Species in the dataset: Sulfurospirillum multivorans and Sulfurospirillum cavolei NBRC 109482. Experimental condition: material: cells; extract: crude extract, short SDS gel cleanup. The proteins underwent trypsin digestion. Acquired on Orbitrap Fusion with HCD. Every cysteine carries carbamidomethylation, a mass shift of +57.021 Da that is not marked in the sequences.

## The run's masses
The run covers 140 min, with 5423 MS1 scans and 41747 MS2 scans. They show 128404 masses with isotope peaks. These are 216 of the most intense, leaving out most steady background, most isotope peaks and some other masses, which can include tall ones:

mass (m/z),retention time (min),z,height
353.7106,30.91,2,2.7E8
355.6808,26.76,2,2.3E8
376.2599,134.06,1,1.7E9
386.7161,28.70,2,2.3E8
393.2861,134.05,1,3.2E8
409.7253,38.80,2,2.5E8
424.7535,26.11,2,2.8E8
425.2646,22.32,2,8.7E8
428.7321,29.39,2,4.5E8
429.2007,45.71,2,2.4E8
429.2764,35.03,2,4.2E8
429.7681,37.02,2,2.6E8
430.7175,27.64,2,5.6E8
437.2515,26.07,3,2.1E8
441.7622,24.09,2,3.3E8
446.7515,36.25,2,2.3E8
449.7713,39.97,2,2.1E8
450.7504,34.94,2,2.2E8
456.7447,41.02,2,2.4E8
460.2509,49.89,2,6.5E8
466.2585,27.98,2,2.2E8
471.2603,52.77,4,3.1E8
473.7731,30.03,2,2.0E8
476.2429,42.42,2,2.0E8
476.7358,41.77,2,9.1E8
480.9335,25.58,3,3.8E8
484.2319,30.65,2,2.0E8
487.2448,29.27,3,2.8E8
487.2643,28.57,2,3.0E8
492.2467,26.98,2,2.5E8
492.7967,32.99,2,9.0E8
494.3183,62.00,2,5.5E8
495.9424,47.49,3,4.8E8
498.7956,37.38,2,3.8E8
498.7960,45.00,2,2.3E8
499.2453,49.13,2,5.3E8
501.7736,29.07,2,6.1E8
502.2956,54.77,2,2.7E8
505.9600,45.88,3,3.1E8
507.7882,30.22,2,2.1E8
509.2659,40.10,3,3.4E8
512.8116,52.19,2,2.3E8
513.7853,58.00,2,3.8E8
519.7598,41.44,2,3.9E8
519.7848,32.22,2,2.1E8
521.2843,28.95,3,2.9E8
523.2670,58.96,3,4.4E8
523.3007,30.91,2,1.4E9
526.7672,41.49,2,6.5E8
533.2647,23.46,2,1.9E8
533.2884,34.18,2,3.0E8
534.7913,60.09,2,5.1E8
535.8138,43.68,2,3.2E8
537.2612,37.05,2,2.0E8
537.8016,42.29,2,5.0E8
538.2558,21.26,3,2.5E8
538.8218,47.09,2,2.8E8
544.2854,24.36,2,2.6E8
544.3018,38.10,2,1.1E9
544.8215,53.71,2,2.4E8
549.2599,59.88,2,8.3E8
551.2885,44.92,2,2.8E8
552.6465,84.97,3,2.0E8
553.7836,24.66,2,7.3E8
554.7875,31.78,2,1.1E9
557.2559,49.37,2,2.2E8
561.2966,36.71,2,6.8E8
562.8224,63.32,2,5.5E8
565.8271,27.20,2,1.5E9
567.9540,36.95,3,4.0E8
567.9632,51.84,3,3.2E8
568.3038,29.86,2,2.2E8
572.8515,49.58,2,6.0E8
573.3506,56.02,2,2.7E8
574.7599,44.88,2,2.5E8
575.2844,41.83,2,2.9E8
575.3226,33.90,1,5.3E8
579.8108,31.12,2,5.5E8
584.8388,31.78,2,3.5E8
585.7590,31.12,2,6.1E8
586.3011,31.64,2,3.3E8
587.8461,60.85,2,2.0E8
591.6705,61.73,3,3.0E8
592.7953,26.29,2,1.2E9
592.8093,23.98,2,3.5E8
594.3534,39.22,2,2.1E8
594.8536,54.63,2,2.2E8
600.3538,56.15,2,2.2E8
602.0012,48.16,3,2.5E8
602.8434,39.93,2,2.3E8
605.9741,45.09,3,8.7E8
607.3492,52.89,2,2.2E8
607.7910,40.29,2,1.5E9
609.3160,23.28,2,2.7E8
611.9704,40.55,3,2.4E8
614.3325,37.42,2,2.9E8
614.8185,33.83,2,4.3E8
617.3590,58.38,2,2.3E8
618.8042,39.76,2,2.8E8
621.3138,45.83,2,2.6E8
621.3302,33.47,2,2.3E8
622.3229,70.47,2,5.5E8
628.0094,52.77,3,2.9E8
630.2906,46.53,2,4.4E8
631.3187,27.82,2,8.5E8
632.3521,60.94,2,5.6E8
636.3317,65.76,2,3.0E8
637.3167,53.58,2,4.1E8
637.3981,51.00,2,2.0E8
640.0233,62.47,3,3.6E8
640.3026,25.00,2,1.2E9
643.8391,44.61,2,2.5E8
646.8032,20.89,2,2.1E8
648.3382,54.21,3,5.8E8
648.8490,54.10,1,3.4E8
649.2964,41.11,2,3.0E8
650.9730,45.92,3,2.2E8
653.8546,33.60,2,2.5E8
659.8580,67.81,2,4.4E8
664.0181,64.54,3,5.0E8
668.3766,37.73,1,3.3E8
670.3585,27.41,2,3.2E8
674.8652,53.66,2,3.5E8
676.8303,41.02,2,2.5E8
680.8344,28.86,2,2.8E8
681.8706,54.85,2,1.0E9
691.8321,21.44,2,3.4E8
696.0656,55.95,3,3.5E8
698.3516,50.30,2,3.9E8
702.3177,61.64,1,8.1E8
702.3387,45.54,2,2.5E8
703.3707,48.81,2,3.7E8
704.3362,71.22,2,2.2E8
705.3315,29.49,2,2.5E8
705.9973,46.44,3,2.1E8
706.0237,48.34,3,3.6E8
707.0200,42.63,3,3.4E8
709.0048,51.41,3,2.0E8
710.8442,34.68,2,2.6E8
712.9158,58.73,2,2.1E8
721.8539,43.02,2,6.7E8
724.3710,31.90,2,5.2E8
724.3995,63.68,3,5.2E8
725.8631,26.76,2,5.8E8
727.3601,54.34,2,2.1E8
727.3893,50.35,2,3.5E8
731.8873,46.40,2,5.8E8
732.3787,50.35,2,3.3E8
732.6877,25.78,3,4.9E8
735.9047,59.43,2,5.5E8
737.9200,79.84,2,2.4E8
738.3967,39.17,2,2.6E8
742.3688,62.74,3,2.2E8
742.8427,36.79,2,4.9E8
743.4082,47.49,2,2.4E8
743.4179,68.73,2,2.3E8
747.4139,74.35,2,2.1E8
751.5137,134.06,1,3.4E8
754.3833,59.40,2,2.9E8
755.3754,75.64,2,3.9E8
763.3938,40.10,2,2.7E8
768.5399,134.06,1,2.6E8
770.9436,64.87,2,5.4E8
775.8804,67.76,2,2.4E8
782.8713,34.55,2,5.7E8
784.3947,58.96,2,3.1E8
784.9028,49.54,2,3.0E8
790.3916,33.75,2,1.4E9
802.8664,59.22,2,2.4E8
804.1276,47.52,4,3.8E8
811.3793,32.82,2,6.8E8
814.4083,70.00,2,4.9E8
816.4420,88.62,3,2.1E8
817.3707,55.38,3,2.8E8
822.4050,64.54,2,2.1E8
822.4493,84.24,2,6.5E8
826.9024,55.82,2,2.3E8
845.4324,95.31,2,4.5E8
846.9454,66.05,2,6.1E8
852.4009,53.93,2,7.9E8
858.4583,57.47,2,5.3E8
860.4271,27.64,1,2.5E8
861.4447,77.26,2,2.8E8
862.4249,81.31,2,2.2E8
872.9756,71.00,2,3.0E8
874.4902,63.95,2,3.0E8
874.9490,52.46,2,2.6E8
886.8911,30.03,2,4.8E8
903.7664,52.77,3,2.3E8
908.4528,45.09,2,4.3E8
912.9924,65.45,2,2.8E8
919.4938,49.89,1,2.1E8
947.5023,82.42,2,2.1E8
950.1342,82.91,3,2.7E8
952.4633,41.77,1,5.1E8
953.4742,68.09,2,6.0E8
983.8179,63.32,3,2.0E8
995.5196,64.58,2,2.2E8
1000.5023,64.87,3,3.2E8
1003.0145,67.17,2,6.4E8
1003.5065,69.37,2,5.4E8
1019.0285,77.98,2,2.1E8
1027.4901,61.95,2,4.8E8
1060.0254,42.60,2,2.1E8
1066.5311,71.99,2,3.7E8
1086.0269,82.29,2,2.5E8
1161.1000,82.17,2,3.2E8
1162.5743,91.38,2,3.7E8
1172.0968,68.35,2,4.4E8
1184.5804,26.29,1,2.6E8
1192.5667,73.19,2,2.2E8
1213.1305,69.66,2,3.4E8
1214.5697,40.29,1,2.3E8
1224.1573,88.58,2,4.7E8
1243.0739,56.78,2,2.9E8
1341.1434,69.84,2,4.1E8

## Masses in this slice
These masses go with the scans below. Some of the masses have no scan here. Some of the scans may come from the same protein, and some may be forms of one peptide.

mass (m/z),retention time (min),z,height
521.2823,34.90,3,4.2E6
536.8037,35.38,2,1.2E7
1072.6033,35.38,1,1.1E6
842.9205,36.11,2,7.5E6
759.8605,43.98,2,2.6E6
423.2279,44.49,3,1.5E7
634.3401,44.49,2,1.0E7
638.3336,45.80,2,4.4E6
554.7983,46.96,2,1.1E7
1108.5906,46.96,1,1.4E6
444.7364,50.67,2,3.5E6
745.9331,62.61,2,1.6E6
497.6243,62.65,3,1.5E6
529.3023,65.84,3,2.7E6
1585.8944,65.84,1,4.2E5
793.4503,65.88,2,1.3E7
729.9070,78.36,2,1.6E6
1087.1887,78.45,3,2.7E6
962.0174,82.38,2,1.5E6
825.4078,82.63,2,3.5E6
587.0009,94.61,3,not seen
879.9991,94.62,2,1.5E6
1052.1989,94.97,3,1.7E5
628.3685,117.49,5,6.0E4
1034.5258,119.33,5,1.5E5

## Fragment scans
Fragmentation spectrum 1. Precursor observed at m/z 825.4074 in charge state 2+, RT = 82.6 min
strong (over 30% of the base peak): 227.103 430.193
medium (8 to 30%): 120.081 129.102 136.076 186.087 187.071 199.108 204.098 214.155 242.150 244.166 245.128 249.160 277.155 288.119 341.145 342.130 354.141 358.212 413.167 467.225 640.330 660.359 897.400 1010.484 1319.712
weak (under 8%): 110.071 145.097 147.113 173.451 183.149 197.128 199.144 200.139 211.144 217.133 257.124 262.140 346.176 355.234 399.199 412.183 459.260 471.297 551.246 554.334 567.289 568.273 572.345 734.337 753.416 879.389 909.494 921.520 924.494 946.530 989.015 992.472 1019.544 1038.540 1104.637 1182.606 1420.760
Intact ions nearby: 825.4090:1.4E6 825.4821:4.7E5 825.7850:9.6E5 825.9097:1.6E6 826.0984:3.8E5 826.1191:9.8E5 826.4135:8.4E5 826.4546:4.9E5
Explained peaks: 120.081 (imm(F)), 136.076 (imm(Y)), 186.087 (y(2)-H2O), 187.071 (y(2)-NH3), 204.098 (y(2)), 249.160 (a(2)), 277.155 (b(2)), 341.145 (internal PEN), 412.183 (y(4)-H2O), 413.167 (y(4)-NH3), 430.193 (y(4)), 640.330 (y(6)), 753.416 (y(7)), 879.389 (b(7)-H2O), 897.400 (b(7)), 992.472 (b(8)-H2O), 1010.484 (b(8))
Call: YLFDETQLPLPENA - very likely
Protein: Response regulator (SMUL_2907, A0AA86AR12)

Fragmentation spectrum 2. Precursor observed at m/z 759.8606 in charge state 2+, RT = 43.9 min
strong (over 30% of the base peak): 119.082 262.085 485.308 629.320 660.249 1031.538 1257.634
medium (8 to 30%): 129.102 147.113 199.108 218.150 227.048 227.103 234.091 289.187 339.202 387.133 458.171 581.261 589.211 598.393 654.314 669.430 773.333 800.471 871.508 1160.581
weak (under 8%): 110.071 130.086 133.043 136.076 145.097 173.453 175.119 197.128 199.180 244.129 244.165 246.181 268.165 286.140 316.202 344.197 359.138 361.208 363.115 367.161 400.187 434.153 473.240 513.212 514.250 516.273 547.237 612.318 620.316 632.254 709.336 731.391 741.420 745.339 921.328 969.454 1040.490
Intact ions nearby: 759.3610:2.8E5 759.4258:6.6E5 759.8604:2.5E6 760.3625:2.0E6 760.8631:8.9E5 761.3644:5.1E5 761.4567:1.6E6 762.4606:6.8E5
Explained peaks: 129.102 (y(1)-H2O), 130.086 (y(1)-NH3), 133.043 (imm(C(cam))), 147.113 (y(1)), 197.128 (internal PV), 199.108 (internal PE-CO), 218.150 (y(2)), 227.103 (internal PE), 234.091 (a(2)), 262.085 (b(2)), 268.165 (internal PVA), 289.187 (y(3)), 339.202 (internal PVAA), 359.138 (b(3)), 363.115 (internal CAM), 387.133 (internal CPE), 434.153 (internal CAMA), 458.171 (internal PECA), 485.308 (y(5)), 516.273 (y(10)++), 589.211 (internal PECAM), 598.393 (y(6)), 620.316 (y(12)-H2O++), 629.320 (y(12)++), 660.249 (internal PECAMA), 669.430 (y(7)), 709.336 (y(13)++), 800.471 (y(8)), 871.508 (y(9)), 921.328 (b(8)), 1031.538 (y(10)), 1160.581 (y(11)), 1257.634 (y(12))
Call: TCPECAMAIPVAAK - near certain
Protein: Large-conductance mechanosensitive channel (mscL, A0AA86DYV3)

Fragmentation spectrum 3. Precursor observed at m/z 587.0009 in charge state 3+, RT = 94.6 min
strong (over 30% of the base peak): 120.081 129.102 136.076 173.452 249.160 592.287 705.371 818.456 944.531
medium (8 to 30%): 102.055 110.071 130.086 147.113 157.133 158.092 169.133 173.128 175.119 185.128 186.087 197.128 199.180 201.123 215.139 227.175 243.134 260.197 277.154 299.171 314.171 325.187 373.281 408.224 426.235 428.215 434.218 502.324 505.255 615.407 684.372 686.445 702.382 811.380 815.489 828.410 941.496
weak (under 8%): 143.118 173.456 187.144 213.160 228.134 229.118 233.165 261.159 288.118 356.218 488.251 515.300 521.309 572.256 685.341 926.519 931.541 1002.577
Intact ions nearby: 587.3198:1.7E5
Explained peaks: 102.055 (imm(E)), 129.102 (y(1)-H2O), 130.086 (y(1)-NH3), 136.076 (imm(Y)), 147.113 (y(1)), 187.144 (y(3)++), 249.160 (a(2)), 260.197 (y(2)), 277.154 (b(2)), 314.171 (internal EAL), 325.187 (internal PVQ), 356.218 (internal LEI), 373.281 (y(3)), 426.235 (internal PVQT), 488.251 (internal YPVQ), 502.324 (y(4)), 615.407 (y(5)), 684.372 (b(6)-H2O), 686.445 (y(6)), 702.382 (b(6)), 815.489 (y(7)), 926.519 (y(8)-H2O), 944.531 (y(8))
Call: IYPVQTIEEALEIIK - near certain
Protein: Response regulator (SMUL_2907, A0AA86AR12)

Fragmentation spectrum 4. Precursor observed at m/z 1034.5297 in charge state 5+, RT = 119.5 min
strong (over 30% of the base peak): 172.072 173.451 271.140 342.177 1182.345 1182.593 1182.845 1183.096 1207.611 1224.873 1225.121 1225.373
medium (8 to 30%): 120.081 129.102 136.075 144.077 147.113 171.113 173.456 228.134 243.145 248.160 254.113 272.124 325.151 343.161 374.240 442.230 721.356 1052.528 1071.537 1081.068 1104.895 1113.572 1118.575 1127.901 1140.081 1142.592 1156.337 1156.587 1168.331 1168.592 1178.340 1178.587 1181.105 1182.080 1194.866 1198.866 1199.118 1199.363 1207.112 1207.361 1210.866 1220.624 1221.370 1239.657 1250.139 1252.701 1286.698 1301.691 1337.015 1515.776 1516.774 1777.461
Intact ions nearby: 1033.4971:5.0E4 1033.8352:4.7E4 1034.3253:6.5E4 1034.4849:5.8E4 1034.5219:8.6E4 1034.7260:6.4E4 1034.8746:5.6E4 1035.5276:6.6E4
Explained peaks: no ion series assigned
Call: no confident match

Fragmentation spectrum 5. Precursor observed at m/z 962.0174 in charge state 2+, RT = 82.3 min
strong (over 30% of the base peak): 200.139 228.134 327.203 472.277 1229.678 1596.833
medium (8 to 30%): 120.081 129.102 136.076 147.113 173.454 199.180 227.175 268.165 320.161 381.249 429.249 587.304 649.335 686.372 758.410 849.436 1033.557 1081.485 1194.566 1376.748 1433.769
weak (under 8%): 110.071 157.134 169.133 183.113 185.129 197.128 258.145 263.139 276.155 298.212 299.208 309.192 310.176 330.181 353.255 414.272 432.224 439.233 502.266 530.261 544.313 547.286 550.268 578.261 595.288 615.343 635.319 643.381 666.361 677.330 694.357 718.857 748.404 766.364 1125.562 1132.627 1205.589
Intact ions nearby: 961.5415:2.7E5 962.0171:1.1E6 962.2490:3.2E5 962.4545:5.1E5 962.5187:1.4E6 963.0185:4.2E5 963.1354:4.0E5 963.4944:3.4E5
Explained peaks: 120.081 (imm(F)), 129.102 (y(1)-H2O), 136.076 (imm(Y)), 147.113 (y(1)), 157.134 (internal AL-CO), 169.133 (internal PV-CO), 185.129 (internal AL), 197.128 (internal PV), 200.139 (a(2)), 228.134 (b(2)), 258.145 (y(2)-H2O), 263.139 (internal VY), 268.165 (internal PVA), 276.155 (y(2)), 299.208 (a(3)), 309.192 (b(3)-H2O), 310.176 (b(3)-NH3), 320.161 (internal VYG), 327.203 (b(3)), 381.249 (internal PVAL), 472.277 (y(4)), 530.261 (b(5)-NH3), 544.313 (internal PVALY), 547.286 (b(5)), 587.304 (y(5)), 615.343 (y(11)++), 643.381 (internal PVALYV), 666.361 (a(6)), 677.330 (b(6)-NH3), 686.372 (y(6)), 694.357 (b(6)), 849.436 (y(7)), 1033.557 (y(9)), 1132.627 (y(10)), 1229.678 (y(11)), 1376.748 (y(12)), 1433.769 (y(13)), 1596.833 (y(14))
Call: NLVYGFPVALYVDPVEK - near certain
Protein: AmmeMemoRadiSam system, radical SAM enzyme (SMUL_0070, A0AA86AK40)

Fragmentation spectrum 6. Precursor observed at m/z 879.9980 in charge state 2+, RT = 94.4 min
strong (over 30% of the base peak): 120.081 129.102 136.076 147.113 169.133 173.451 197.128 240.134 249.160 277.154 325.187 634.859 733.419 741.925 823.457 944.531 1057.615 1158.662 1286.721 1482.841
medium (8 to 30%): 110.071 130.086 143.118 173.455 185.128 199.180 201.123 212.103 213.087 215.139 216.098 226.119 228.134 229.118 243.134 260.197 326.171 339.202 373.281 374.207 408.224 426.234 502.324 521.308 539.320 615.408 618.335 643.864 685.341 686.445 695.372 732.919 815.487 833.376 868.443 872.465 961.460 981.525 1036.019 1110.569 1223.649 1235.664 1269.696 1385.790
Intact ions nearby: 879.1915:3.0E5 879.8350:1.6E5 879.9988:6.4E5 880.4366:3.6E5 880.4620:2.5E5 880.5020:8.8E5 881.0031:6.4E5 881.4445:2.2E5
Same neutral mass as scan 3, at another charge and at about the same time. The peaks in common include that scan's y(1), y(2), y(3), y(4), y(5), y(6), y(7) and y(8).
Explained peaks: 129.102 (y(1)-H2O), 130.086 (y(1)-NH3), 136.076 (imm(Y)), 147.113 (y(1)), 169.133 (internal PV-CO), 185.128 (internal AL), 197.128 (internal PV), 215.139 (internal TI), 228.134 (internal VQ), 243.134 (internal IE), 249.160 (a(2)), 260.197 (y(2)), 277.154 (b(2)), 325.187 (internal PVQ), 373.281 (y(3)), 374.207 (b(3)), 426.234 (internal PVQT), 502.324 (y(4)), 539.320 (internal PVQTI), 615.408 (y(5)), 634.859 (y(11)-H2O++), 643.864 (y(11)++), 686.445 (y(6)), 732.919 (y(13)-H2O++), 733.419 (y(13)-H2O++ 13C), 741.925 (y(13)++), 815.487 (y(7)), 823.457 (y(14)++), 944.531 (y(8)), 1057.615 (y(9)), 1158.662 (y(10)), 1269.696 (y(11)-NH3), 1286.721 (y(11)), 1385.790 (y(12)), 1482.841 (y(13))
Call: IYPVQTIEEALEIIK - near certain
Protein: Response regulator (SMUL_2907, A0AA86AR12)

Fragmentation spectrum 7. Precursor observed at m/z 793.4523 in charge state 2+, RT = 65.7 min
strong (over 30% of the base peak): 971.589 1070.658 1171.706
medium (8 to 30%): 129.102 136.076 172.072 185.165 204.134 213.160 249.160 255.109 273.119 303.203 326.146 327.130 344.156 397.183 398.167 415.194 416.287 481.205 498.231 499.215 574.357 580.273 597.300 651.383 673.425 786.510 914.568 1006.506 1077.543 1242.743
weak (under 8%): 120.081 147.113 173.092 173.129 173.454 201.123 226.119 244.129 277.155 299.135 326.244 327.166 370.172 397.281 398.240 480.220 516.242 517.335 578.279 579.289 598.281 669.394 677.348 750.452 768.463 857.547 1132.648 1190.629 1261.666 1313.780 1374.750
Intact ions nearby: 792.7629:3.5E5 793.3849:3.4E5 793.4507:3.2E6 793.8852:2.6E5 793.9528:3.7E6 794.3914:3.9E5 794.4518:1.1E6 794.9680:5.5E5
Explained peaks: 129.102 (y(1)-H2O), 147.113 (y(1)), 172.072 (b(2)), 173.092 (internal TA), 173.129 (internal TV-CO), 185.165 (internal IV-CO), 201.123 (internal TV), 204.134 (y(2)), 213.160 (internal IV), 226.119 (internal TAA-H2O), 244.129 (internal TAA), 255.109 (b(3)-H2O), 273.119 (b(3)), 303.203 (y(3)), 326.146 (b(4)-H2O), 327.130 (b(4)-NH3), 344.156 (b(4)), 397.183 (b(5)-H2O), 398.167 (b(5)-NH3), 415.194 (b(5)), 416.287 (y(4)), 498.231 (b(6)-H2O), 499.215 (b(6)-NH3), 516.242 (b(6)), 517.335 (y(5)), 574.357 (y(6)), 597.300 (b(7)-H2O), 598.281 (b(7)-NH3), 673.425 (y(7)), 786.510 (y(8)), 857.547 (y(9)), 914.568 (y(10)), 971.589 (y(11)), 1070.658 (y(12)), 1171.706 (y(13)), 1242.743 (y(14)), 1313.780 (y(15))
Call: GNTAATVGGAIVGTLVGK - near certain
Protein: YcfJ-like protein (SMUL_2279, A0AA86APL3)

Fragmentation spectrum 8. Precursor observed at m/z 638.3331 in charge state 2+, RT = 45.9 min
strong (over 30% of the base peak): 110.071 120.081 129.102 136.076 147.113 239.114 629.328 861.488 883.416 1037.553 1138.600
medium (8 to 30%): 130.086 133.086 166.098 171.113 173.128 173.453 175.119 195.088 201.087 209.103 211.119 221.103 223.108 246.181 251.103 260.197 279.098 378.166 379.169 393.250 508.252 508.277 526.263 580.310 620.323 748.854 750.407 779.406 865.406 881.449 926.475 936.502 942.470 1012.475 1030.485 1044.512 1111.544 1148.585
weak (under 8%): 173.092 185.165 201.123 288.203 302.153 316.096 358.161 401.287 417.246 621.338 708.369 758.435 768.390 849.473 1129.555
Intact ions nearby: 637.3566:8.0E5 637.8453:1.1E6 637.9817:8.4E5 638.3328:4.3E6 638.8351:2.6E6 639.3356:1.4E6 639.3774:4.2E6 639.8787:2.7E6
Explained peaks: 110.071 (imm(H)), 120.081 (imm(F)), 129.102 (y(1)-H2O), 130.086 (y(1)-NH3), 147.113 (y(1)), 211.119 (a(2)), 221.103 (b(2)-H2O), 239.114 (b(2)), 246.181 (y(2)), 358.161 (internal LED), 393.250 (y(3)), 508.252 (b(5)-H2O), 508.277 (y(4)), 526.263 (b(5)), 621.338 (b(6)-H2O), 629.328 (precursor-H2O++), 750.407 (y(6)), 768.390 (b(7)), 849.473 (y(7)), 865.406 (b(8)-H2O), 883.416 (b(8)), 936.502 (y(8)), 1012.475 (b(9)-H2O), 1030.485 (b(9)), 1037.553 (y(9)), 1111.544 (b(10)-H2O), 1129.555 (b(10)), 1138.600 (y(10))
Call: HTTSVLEDFVK - near certain
Protein: Response regulator (SMUL_2907, A0AA86AR12)

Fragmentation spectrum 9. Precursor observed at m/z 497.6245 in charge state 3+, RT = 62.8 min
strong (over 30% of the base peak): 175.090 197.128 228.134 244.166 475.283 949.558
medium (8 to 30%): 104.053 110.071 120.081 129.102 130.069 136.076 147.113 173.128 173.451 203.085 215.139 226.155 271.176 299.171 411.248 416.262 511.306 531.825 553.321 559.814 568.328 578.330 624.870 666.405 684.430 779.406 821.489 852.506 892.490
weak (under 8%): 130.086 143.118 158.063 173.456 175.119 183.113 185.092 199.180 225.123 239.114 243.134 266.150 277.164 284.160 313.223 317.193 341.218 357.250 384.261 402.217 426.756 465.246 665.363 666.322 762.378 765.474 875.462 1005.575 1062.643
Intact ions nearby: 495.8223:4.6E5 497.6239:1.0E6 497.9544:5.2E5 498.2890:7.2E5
Explained peaks: 110.071 (imm(H)), 129.102 (y(1)-H2O), 130.086 (y(1)-NH3), 147.113 (y(1)), 215.139 (a(2)), 225.123 (b(2)-H2O), 226.155 (y(2)-H2O), 243.134 (b(2)), 244.166 (y(2)), 341.218 (internal LLN), 357.250 (y(3)), 411.248 (y(7)++), 465.246 (internal LHDV), 511.306 (y(9)++), 559.814 (y(10)-NH3++), 568.328 (y(10)++), 624.870 (y(11)++), 684.430 (y(6)), 821.489 (y(7))
Call: ELLNSLHDVLLPK - near certain
Protein: Response regulator (SMUL_2907, A0AA86AR12)

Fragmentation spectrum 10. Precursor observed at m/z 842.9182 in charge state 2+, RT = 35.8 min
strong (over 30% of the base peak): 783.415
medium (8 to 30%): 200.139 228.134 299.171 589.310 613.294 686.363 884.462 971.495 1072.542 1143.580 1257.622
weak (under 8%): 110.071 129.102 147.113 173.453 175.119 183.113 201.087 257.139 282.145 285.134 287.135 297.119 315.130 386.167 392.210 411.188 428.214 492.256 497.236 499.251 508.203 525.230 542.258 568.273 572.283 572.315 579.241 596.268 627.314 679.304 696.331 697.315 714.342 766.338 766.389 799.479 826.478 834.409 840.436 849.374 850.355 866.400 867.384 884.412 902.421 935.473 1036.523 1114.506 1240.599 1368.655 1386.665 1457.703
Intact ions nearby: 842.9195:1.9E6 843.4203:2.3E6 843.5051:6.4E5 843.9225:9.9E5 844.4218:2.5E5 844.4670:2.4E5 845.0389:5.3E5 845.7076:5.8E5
Explained peaks: 175.119 (y(1)), 200.139 (a(2)), 201.087 (internal AE), 228.134 (b(2)), 282.145 (b(3)-NH3), 287.135 (internal NAT), 297.119 (internal AEN-H2O), 299.171 (b(3)), 315.130 (internal AEN), 386.167 (internal AENA), 411.188 (b(4)-NH3), 428.214 (b(4)), 492.256 (y(4)), 525.230 (b(5)-NH3), 542.258 (b(5)), 589.310 (y(5)), 596.268 (b(6)-NH3), 613.294 (b(6)), 686.363 (y(6)), 696.331 (b(7)-H2O), 697.315 (b(7)-NH3), 714.342 (b(7)), 766.389 (y(7)-NH3), 783.415 (y(7)), 834.409 (precursor-NH3++), 884.412 (b(9)-H2O), 884.462 (y(8)), 902.421 (b(9)), 971.495 (y(9)), 1072.542 (y(10)), 1143.580 (y(11)), 1240.599 (y(12)-NH3), 1257.622 (y(12)), 1368.655 (y(13)-H2O), 1386.665 (y(13)), 1457.703 (y(14))
Call: NLAENATSTPPPPGYR - near certain
Protein: YcfJ-like protein (SMUL_2279, A0AA86APL3)

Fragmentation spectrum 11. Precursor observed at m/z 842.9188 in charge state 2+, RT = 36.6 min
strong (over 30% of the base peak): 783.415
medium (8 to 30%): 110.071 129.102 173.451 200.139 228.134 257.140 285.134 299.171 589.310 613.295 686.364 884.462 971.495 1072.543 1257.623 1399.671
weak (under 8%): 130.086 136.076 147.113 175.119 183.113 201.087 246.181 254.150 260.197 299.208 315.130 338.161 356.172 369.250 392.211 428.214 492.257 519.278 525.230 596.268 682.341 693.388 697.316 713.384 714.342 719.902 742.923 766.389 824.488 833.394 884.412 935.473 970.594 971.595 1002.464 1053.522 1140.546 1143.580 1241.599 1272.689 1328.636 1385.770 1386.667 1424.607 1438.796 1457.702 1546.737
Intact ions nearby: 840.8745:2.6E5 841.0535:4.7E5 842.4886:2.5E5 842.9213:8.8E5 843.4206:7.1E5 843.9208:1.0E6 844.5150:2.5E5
Same precursor as scan 10. The peaks in common include that scan's y(7), y(8), y(9), y(10), y(11), y(12), y(13) and y(14).
Explained peaks: 136.076 (imm(Y)), 175.119 (y(1)), 200.139 (a(2)), 201.087 (internal AE), 228.134 (b(2)), 299.171 (b(3)), 315.130 (internal AEN), 428.214 (b(4)), 492.257 (y(4)), 525.230 (b(5)-NH3), 589.310 (y(5)), 596.268 (b(6)-NH3), 613.295 (b(6)), 686.364 (y(6)), 697.316 (b(7)-NH3), 714.342 (b(7)), 766.389 (y(7)-NH3), 783.415 (y(7)), 884.412 (b(9)-H2O), 884.462 (y(8)), 971.495 (y(9)), 1072.543 (y(10)), 1143.580 (y(11)), 1257.623 (y(12)), 1386.667 (y(13)), 1457.702 (y(14))
Call: NLAENATSTPPPPGYR - near certain
Protein: YcfJ-like protein (SMUL_2279, A0AA86APL3)

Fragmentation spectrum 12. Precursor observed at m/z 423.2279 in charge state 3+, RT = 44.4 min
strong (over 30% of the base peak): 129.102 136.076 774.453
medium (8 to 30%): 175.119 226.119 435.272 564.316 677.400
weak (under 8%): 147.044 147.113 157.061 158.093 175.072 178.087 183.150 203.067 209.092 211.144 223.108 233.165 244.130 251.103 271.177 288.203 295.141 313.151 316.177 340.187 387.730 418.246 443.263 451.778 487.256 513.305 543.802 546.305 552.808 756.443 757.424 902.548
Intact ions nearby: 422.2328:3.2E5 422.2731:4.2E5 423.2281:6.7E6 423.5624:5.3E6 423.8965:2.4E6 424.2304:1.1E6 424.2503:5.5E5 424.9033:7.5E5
Explained peaks: 136.076 (imm(Y)), 158.093 (y(1)-NH3), 175.072 (internal SD-CO), 175.119 (y(1)), 183.150 (internal PL-CO), 203.067 (internal SD), 211.144 (internal PL), 223.108 (a(2)), 244.130 (internal DK), 251.103 (b(2)), 271.177 (y(2)-NH3), 288.203 (y(2)), 340.187 (internal PLE), 387.730 (y(6)++), 418.246 (y(3)-NH3), 435.272 (y(3)), 443.263 (y(7)-NH3++), 451.778 (y(7)++), 487.256 (internal PLEF), 543.802 (y(9)-H2O++), 546.305 (y(4)-H2O), 552.808 (y(9)++), 564.316 (y(4)), 677.400 (y(5)), 756.443 (y(6)-H2O), 757.424 (y(6)-NH3), 774.453 (y(6)), 902.548 (y(7))
Call: YSDKPLEFIR - near certain
Protein: YcfJ-like protein (SMUL_2279, A0AA86APL3)

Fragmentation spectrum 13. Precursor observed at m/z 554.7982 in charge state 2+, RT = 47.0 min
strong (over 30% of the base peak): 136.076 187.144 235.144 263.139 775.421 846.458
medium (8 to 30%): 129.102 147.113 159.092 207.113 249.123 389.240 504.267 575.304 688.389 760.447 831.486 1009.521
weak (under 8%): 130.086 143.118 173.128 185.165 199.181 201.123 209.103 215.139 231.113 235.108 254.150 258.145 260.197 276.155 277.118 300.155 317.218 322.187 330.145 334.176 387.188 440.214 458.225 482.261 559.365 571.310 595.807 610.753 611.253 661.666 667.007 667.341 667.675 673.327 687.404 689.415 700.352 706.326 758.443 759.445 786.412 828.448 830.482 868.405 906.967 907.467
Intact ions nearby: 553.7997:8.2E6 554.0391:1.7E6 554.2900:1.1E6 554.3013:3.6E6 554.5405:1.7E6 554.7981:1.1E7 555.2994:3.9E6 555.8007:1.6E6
Explained peaks: 129.102 (y(1)-H2O), 130.086 (y(1)-NH3), 136.076 (imm(Y)), 147.113 (y(1)), 173.128 (internal SL-CO), 201.123 (internal SL), 207.113 (internal YA-CO), 235.108 (internal YA), 235.144 (a(2)), 258.145 (y(2)-H2O), 263.139 (b(2)), 276.155 (y(2)), 300.155 (internal LAD), 334.176 (b(3)), 387.188 (internal SLAD), 389.240 (y(3)), 504.267 (y(4)), 575.304 (y(5)), 688.389 (y(6)), 775.421 (y(7)), 828.448 (y(8)-H2O), 846.458 (y(8)), 1009.521 (y(9))
Call: VYASLADLEK - near certain
Protein: Large-conductance mechanosensitive channel (mscL, A0AA86DYV3)

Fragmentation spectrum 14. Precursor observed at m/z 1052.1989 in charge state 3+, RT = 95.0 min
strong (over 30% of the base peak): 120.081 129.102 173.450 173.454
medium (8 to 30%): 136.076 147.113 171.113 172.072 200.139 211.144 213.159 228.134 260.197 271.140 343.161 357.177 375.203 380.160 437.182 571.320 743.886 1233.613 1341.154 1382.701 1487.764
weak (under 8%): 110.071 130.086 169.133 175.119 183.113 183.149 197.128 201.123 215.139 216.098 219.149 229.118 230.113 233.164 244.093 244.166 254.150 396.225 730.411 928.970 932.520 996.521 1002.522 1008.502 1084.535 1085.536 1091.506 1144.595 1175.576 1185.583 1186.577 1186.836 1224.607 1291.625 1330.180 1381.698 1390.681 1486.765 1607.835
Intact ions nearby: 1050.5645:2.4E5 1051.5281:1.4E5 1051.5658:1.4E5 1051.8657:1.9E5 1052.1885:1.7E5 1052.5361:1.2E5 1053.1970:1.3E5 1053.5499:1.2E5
Explained peaks: 120.081 (imm(F)), 129.102 (y(1)-H2O), 130.086 (y(1)-NH3), 147.113 (y(1)), 200.139 (a(2)), 228.134 (b(2)), 260.197 (y(2)), 375.203 (b(3)), 730.411 (y(7)), 1091.506 (b(10)-H2O), 1224.607 (y(23)-H2O++), 1233.613 (y(23)++), 1341.154 (b(25)++), 1390.681 (b(26)++)
Call: NIFVTNGFESSEVLDDMKGIIDAANVDLK - very likely
Protein: AmmeMemoRadiSam system, radical SAM enzyme (SMUL_0070, A0AA86AK40)

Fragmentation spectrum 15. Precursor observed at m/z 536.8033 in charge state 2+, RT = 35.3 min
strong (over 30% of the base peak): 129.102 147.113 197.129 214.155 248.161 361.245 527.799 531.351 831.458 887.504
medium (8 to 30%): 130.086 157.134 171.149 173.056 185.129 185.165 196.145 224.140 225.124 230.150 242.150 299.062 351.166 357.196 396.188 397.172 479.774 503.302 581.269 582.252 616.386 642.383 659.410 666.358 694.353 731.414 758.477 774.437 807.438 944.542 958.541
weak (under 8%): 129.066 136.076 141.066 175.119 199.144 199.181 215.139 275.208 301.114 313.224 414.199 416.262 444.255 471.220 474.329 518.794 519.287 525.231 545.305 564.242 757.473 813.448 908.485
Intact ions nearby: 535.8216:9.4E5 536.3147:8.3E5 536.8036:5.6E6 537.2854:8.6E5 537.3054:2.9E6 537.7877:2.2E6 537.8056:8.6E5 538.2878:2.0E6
Explained peaks: 129.102 (y(1)-H2O), 130.086 (y(1)-NH3), 147.113 (y(1)), 173.056 (internal GD), 197.129 (internal LT-H2O), 214.155 (a(2)), 215.139 (internal LT), 224.140 (b(2)-H2O), 225.124 (b(2)-NH3), 230.150 (y(2)-H2O), 242.150 (b(2)), 248.161 (y(2)), 301.114 (internal GDQ), 361.245 (y(3)), 396.188 (b(4)-H2O), 397.172 (b(4)-NH3), 414.199 (b(4)), 474.329 (y(4)), 525.231 (b(5)-NH3), 527.799 (precursor-H2O++), 531.351 (y(5)), 581.269 (b(6)-H2O), 582.252 (b(6)-NH3), 642.383 (y(6)-NH3), 659.410 (y(6)), 694.353 (b(7)-H2O), 774.437 (y(7)), 807.438 (b(8)-H2O), 813.448 (y(8)-H2O), 831.458 (y(8)), 908.485 (b(9)-H2O), 944.542 (y(9))
Call: QLGDQGILTK - near certain
Protein: Response regulator (SMUL_2907, A0AA86AR12)
Probably mixed in: IAGVDLPMKK/2 at m/z 536.31, with 185.129 (b(2)), 275.208 (y(2)), 503.302 (y(4)), 616.386 (y(5)), 731.414 (y(6)), 887.504 (y(8)), 958.541 (y(9))

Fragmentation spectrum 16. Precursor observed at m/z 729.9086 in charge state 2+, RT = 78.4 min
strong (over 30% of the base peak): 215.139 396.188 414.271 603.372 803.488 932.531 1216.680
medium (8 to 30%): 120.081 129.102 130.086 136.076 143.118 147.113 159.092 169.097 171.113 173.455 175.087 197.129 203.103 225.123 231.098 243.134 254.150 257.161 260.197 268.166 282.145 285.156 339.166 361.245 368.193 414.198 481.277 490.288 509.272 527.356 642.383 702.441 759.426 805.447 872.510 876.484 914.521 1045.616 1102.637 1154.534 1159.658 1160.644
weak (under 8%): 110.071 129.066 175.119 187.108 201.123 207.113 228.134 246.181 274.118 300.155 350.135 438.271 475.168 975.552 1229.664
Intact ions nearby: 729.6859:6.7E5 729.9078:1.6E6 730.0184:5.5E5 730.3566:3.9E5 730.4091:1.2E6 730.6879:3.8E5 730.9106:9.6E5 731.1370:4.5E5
Explained peaks: 129.102 (y(1)-H2O), 130.086 (y(1)-NH3), 143.118 (internal LG-CO), 147.113 (y(1)), 171.113 (internal LG), 201.123 (internal TV), 203.103 (internal ET-CO), 215.139 (a(2)), 225.123 (b(2)-H2O), 228.134 (internal LGG), 231.098 (internal ET), 243.134 (b(2)), 260.197 (y(2)), 282.145 (b(3)-H2O), 285.156 (internal LGGG), 300.155 (b(3)), 339.166 (b(4)-H2O), 361.245 (y(3)), 396.188 (b(5)-H2O), 414.198 (b(5)), 490.288 (y(4)), 509.272 (b(6)-H2O), 603.372 (y(5)), 702.441 (y(6)), 803.488 (y(7)), 914.521 (y(8)-H2O), 932.531 (y(8)), 1045.616 (y(9)), 1102.637 (y(10)), 1159.658 (y(11)), 1216.680 (y(12))
Call: ELGGGLETVLETLK - near certain
Protein: AmmeMemoRadiSam system, radical SAM enzyme (SMUL_0070, A0AA86AK40)

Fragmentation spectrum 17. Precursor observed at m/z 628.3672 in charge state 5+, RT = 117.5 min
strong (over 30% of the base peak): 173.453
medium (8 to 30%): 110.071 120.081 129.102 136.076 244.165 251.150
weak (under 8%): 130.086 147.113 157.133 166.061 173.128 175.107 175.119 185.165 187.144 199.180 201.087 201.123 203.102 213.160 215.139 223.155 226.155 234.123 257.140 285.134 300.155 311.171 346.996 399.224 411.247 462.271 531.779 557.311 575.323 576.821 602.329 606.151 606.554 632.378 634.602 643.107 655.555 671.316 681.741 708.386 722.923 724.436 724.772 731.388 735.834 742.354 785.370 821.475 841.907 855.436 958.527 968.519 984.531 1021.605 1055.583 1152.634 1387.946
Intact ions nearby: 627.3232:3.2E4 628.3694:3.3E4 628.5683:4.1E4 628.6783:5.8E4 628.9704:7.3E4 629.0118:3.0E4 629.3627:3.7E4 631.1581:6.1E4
Compared with scan 9, this peptide measures about 1646.95 Da heavier. Recurring here: scan 9's y(1), y(2) and y(7)++.
Explained peaks: 110.071 (imm(H)), 129.102 (y(1)-H2O), 130.086 (y(1)-NH3), 136.076 (imm(Y)), 147.113 (y(1)), 223.155 (a(2)), 226.155 (y(2)-H2O), 244.165 (y(2)), 251.150 (b(2)), 311.171 (internal PVN), 411.247 (y(7)++), 742.354 (b(6)), 855.436 (b(7)), 968.519 (b(8)), 1021.605 (y(9))
Call: LHVDNYLIKPVNIKELLNSLHDVLLPK - very likely
Protein: Response regulator (SMUL_2907, A0AA86AR12)

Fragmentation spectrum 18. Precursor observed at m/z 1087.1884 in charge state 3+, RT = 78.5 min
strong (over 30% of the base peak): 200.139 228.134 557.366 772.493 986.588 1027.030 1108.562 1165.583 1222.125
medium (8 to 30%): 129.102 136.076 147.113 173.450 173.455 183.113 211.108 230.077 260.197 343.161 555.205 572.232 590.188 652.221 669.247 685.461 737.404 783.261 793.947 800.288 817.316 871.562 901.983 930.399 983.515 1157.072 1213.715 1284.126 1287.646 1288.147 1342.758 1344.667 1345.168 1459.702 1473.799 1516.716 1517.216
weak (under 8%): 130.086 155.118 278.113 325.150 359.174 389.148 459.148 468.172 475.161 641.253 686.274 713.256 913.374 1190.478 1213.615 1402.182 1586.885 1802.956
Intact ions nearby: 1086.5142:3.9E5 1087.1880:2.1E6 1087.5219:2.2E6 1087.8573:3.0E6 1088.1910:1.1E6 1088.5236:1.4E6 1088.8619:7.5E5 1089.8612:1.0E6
Explained peaks: 129.102 (y(1)-H2O), 130.086 (y(1)-NH3), 136.076 (imm(Y)), 147.113 (y(1)), 200.139 (a(2)), 211.108 (b(2)-NH3), 228.134 (b(2)), 230.077 (internal DN), 260.197 (y(2)), 278.113 (internal NY), 325.150 (b(3)-H2O), 343.161 (b(3)), 359.174 (internal NML), 389.148 (internal MEQ), 459.148 (internal DNDN), 475.161 (internal NDNM), 555.205 (b(5)-NH3), 557.366 (y(5)), 572.232 (b(5)), 669.247 (b(6)-NH3), 685.461 (y(6)), 686.274 (b(6)), 737.404 (y(13)++), 772.493 (y(7)), 793.947 (y(14)++), 800.288 (b(7)-NH3), 817.316 (b(7)), 871.562 (y(8)), 901.983 (y(16)++), 913.374 (b(8)-NH3), 930.399 (b(8)), 983.515 (y(17)++), 986.588 (y(9)), 1027.030 (y(18)++), 1108.562 (y(19)++), 1157.072 (y(20)-NH3++), 1165.583 (y(20)++), 1190.478 (b(10)-NH3), 1213.615 (y(21)-NH3++), 1213.715 (y(11)), 1222.125 (y(21)++), 1287.646 (y(22)++), 1288.147 (y(22)++ 13C), 1342.758 (y(12)), 1344.667 (y(23)++), 1345.168 (y(23)++ 13C), 1402.182 (y(24)++), 1473.799 (y(13)), 1516.716 (y(26)++), 1517.216 (y(26)++ 13C), 1586.885 (y(14)), 1802.956 (y(16))
Call: NLDNDNMLNYSYSEIMEQVDVSKPTVIK - near certain
Protein: Response regulator (SMUL_2907, A0AA86AR12)

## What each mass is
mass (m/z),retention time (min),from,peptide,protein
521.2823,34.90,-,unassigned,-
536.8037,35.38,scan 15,QLGDQGILTK,Response regulator (A0AA86AR12)
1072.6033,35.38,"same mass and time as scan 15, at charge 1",QLGDQGILTK,Response regulator (A0AA86AR12)
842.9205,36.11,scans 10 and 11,NLAENATSTPPPPGYR,YcfJ-like protein (A0AA86APL3)
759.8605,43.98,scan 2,TCPECAMAIPVAAK,mscL
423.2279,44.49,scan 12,YSDKPLEFIR,YcfJ-like protein (A0AA86APL3)
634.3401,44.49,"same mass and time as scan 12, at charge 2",YSDKPLEFIR,YcfJ-like protein (A0AA86APL3)
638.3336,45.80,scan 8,HTTSVLEDFVK,Response regulator (A0AA86AR12)
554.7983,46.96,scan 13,VYASLADLEK,mscL
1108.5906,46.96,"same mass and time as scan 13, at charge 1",VYASLADLEK,mscL
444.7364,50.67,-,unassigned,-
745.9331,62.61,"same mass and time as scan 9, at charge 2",ELLNSLHDVLLPK,Response regulator (A0AA86AR12)
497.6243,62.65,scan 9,ELLNSLHDVLLPK,Response regulator (A0AA86AR12)
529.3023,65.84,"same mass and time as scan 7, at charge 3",GNTAATVGGAIVGTLVGK,YcfJ-like protein (A0AA86APL3)
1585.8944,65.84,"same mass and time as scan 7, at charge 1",GNTAATVGGAIVGTLVGK,YcfJ-like protein (A0AA86APL3)
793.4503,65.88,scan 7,GNTAATVGGAIVGTLVGK,YcfJ-like protein (A0AA86APL3)
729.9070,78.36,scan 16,ELGGGLETVLETLK,"AmmeMemoRadiSam system, radical SAM enzyme (A0AA86AK40)"
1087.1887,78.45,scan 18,NLDNDNMLNYSYSEIMEQVDVSKPTVIK,Response regulator (A0AA86AR12)
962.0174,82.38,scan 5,NLVYGFPVALYVDPVEK,"AmmeMemoRadiSam system, radical SAM enzyme (A0AA86AK40)"
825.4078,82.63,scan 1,YLFDETQLPLPENA,Response regulator (A0AA86AR12)
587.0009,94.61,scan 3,IYPVQTIEEALEIIK,Response regulator (A0AA86AR12)
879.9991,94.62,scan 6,IYPVQTIEEALEIIK,Response regulator (A0AA86AR12)
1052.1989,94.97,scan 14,NIFVTNGFESSEVLDDMKGIIDAANVDLK,"AmmeMemoRadiSam system, radical SAM enzyme (A0AA86AK40)"
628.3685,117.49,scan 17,LHVDNYLIKPVNIKELLNSLHDVLLPK,Response regulator (A0AA86AR12)
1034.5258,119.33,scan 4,unassigned,-

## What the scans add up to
- Scans 1, 3, 6, 8, 9, 15, 17 and 18: 7 peptides of Response regulator (SMUL_2907, A0AA86AR12). These scans cover residues 28-38, 40-54, 107-133, 167-194, 198-207 and 213-226 of its 226 residues.
- Scans 2 and 13: 2 peptides of Large-conductance mechanosensitive channel (mscL, A0AA86DYV3). These scans cover residues 63-72 and 119-132 of its 142 residues.
- Scans 5, 14 and 16: 3 peptides of AmmeMemoRadiSam system, radical SAM enzyme (SMUL_0070, A0AA86AK40). These scans cover residues 42-58, 147-175 and 185-198 of its 330 residues.
- Scans 7, 10, 11 and 12: 3 peptides of YcfJ-like protein (SMUL_2279, A0AA86APL3). These scans cover residues 90-123 and 157-166 of its 173 residues.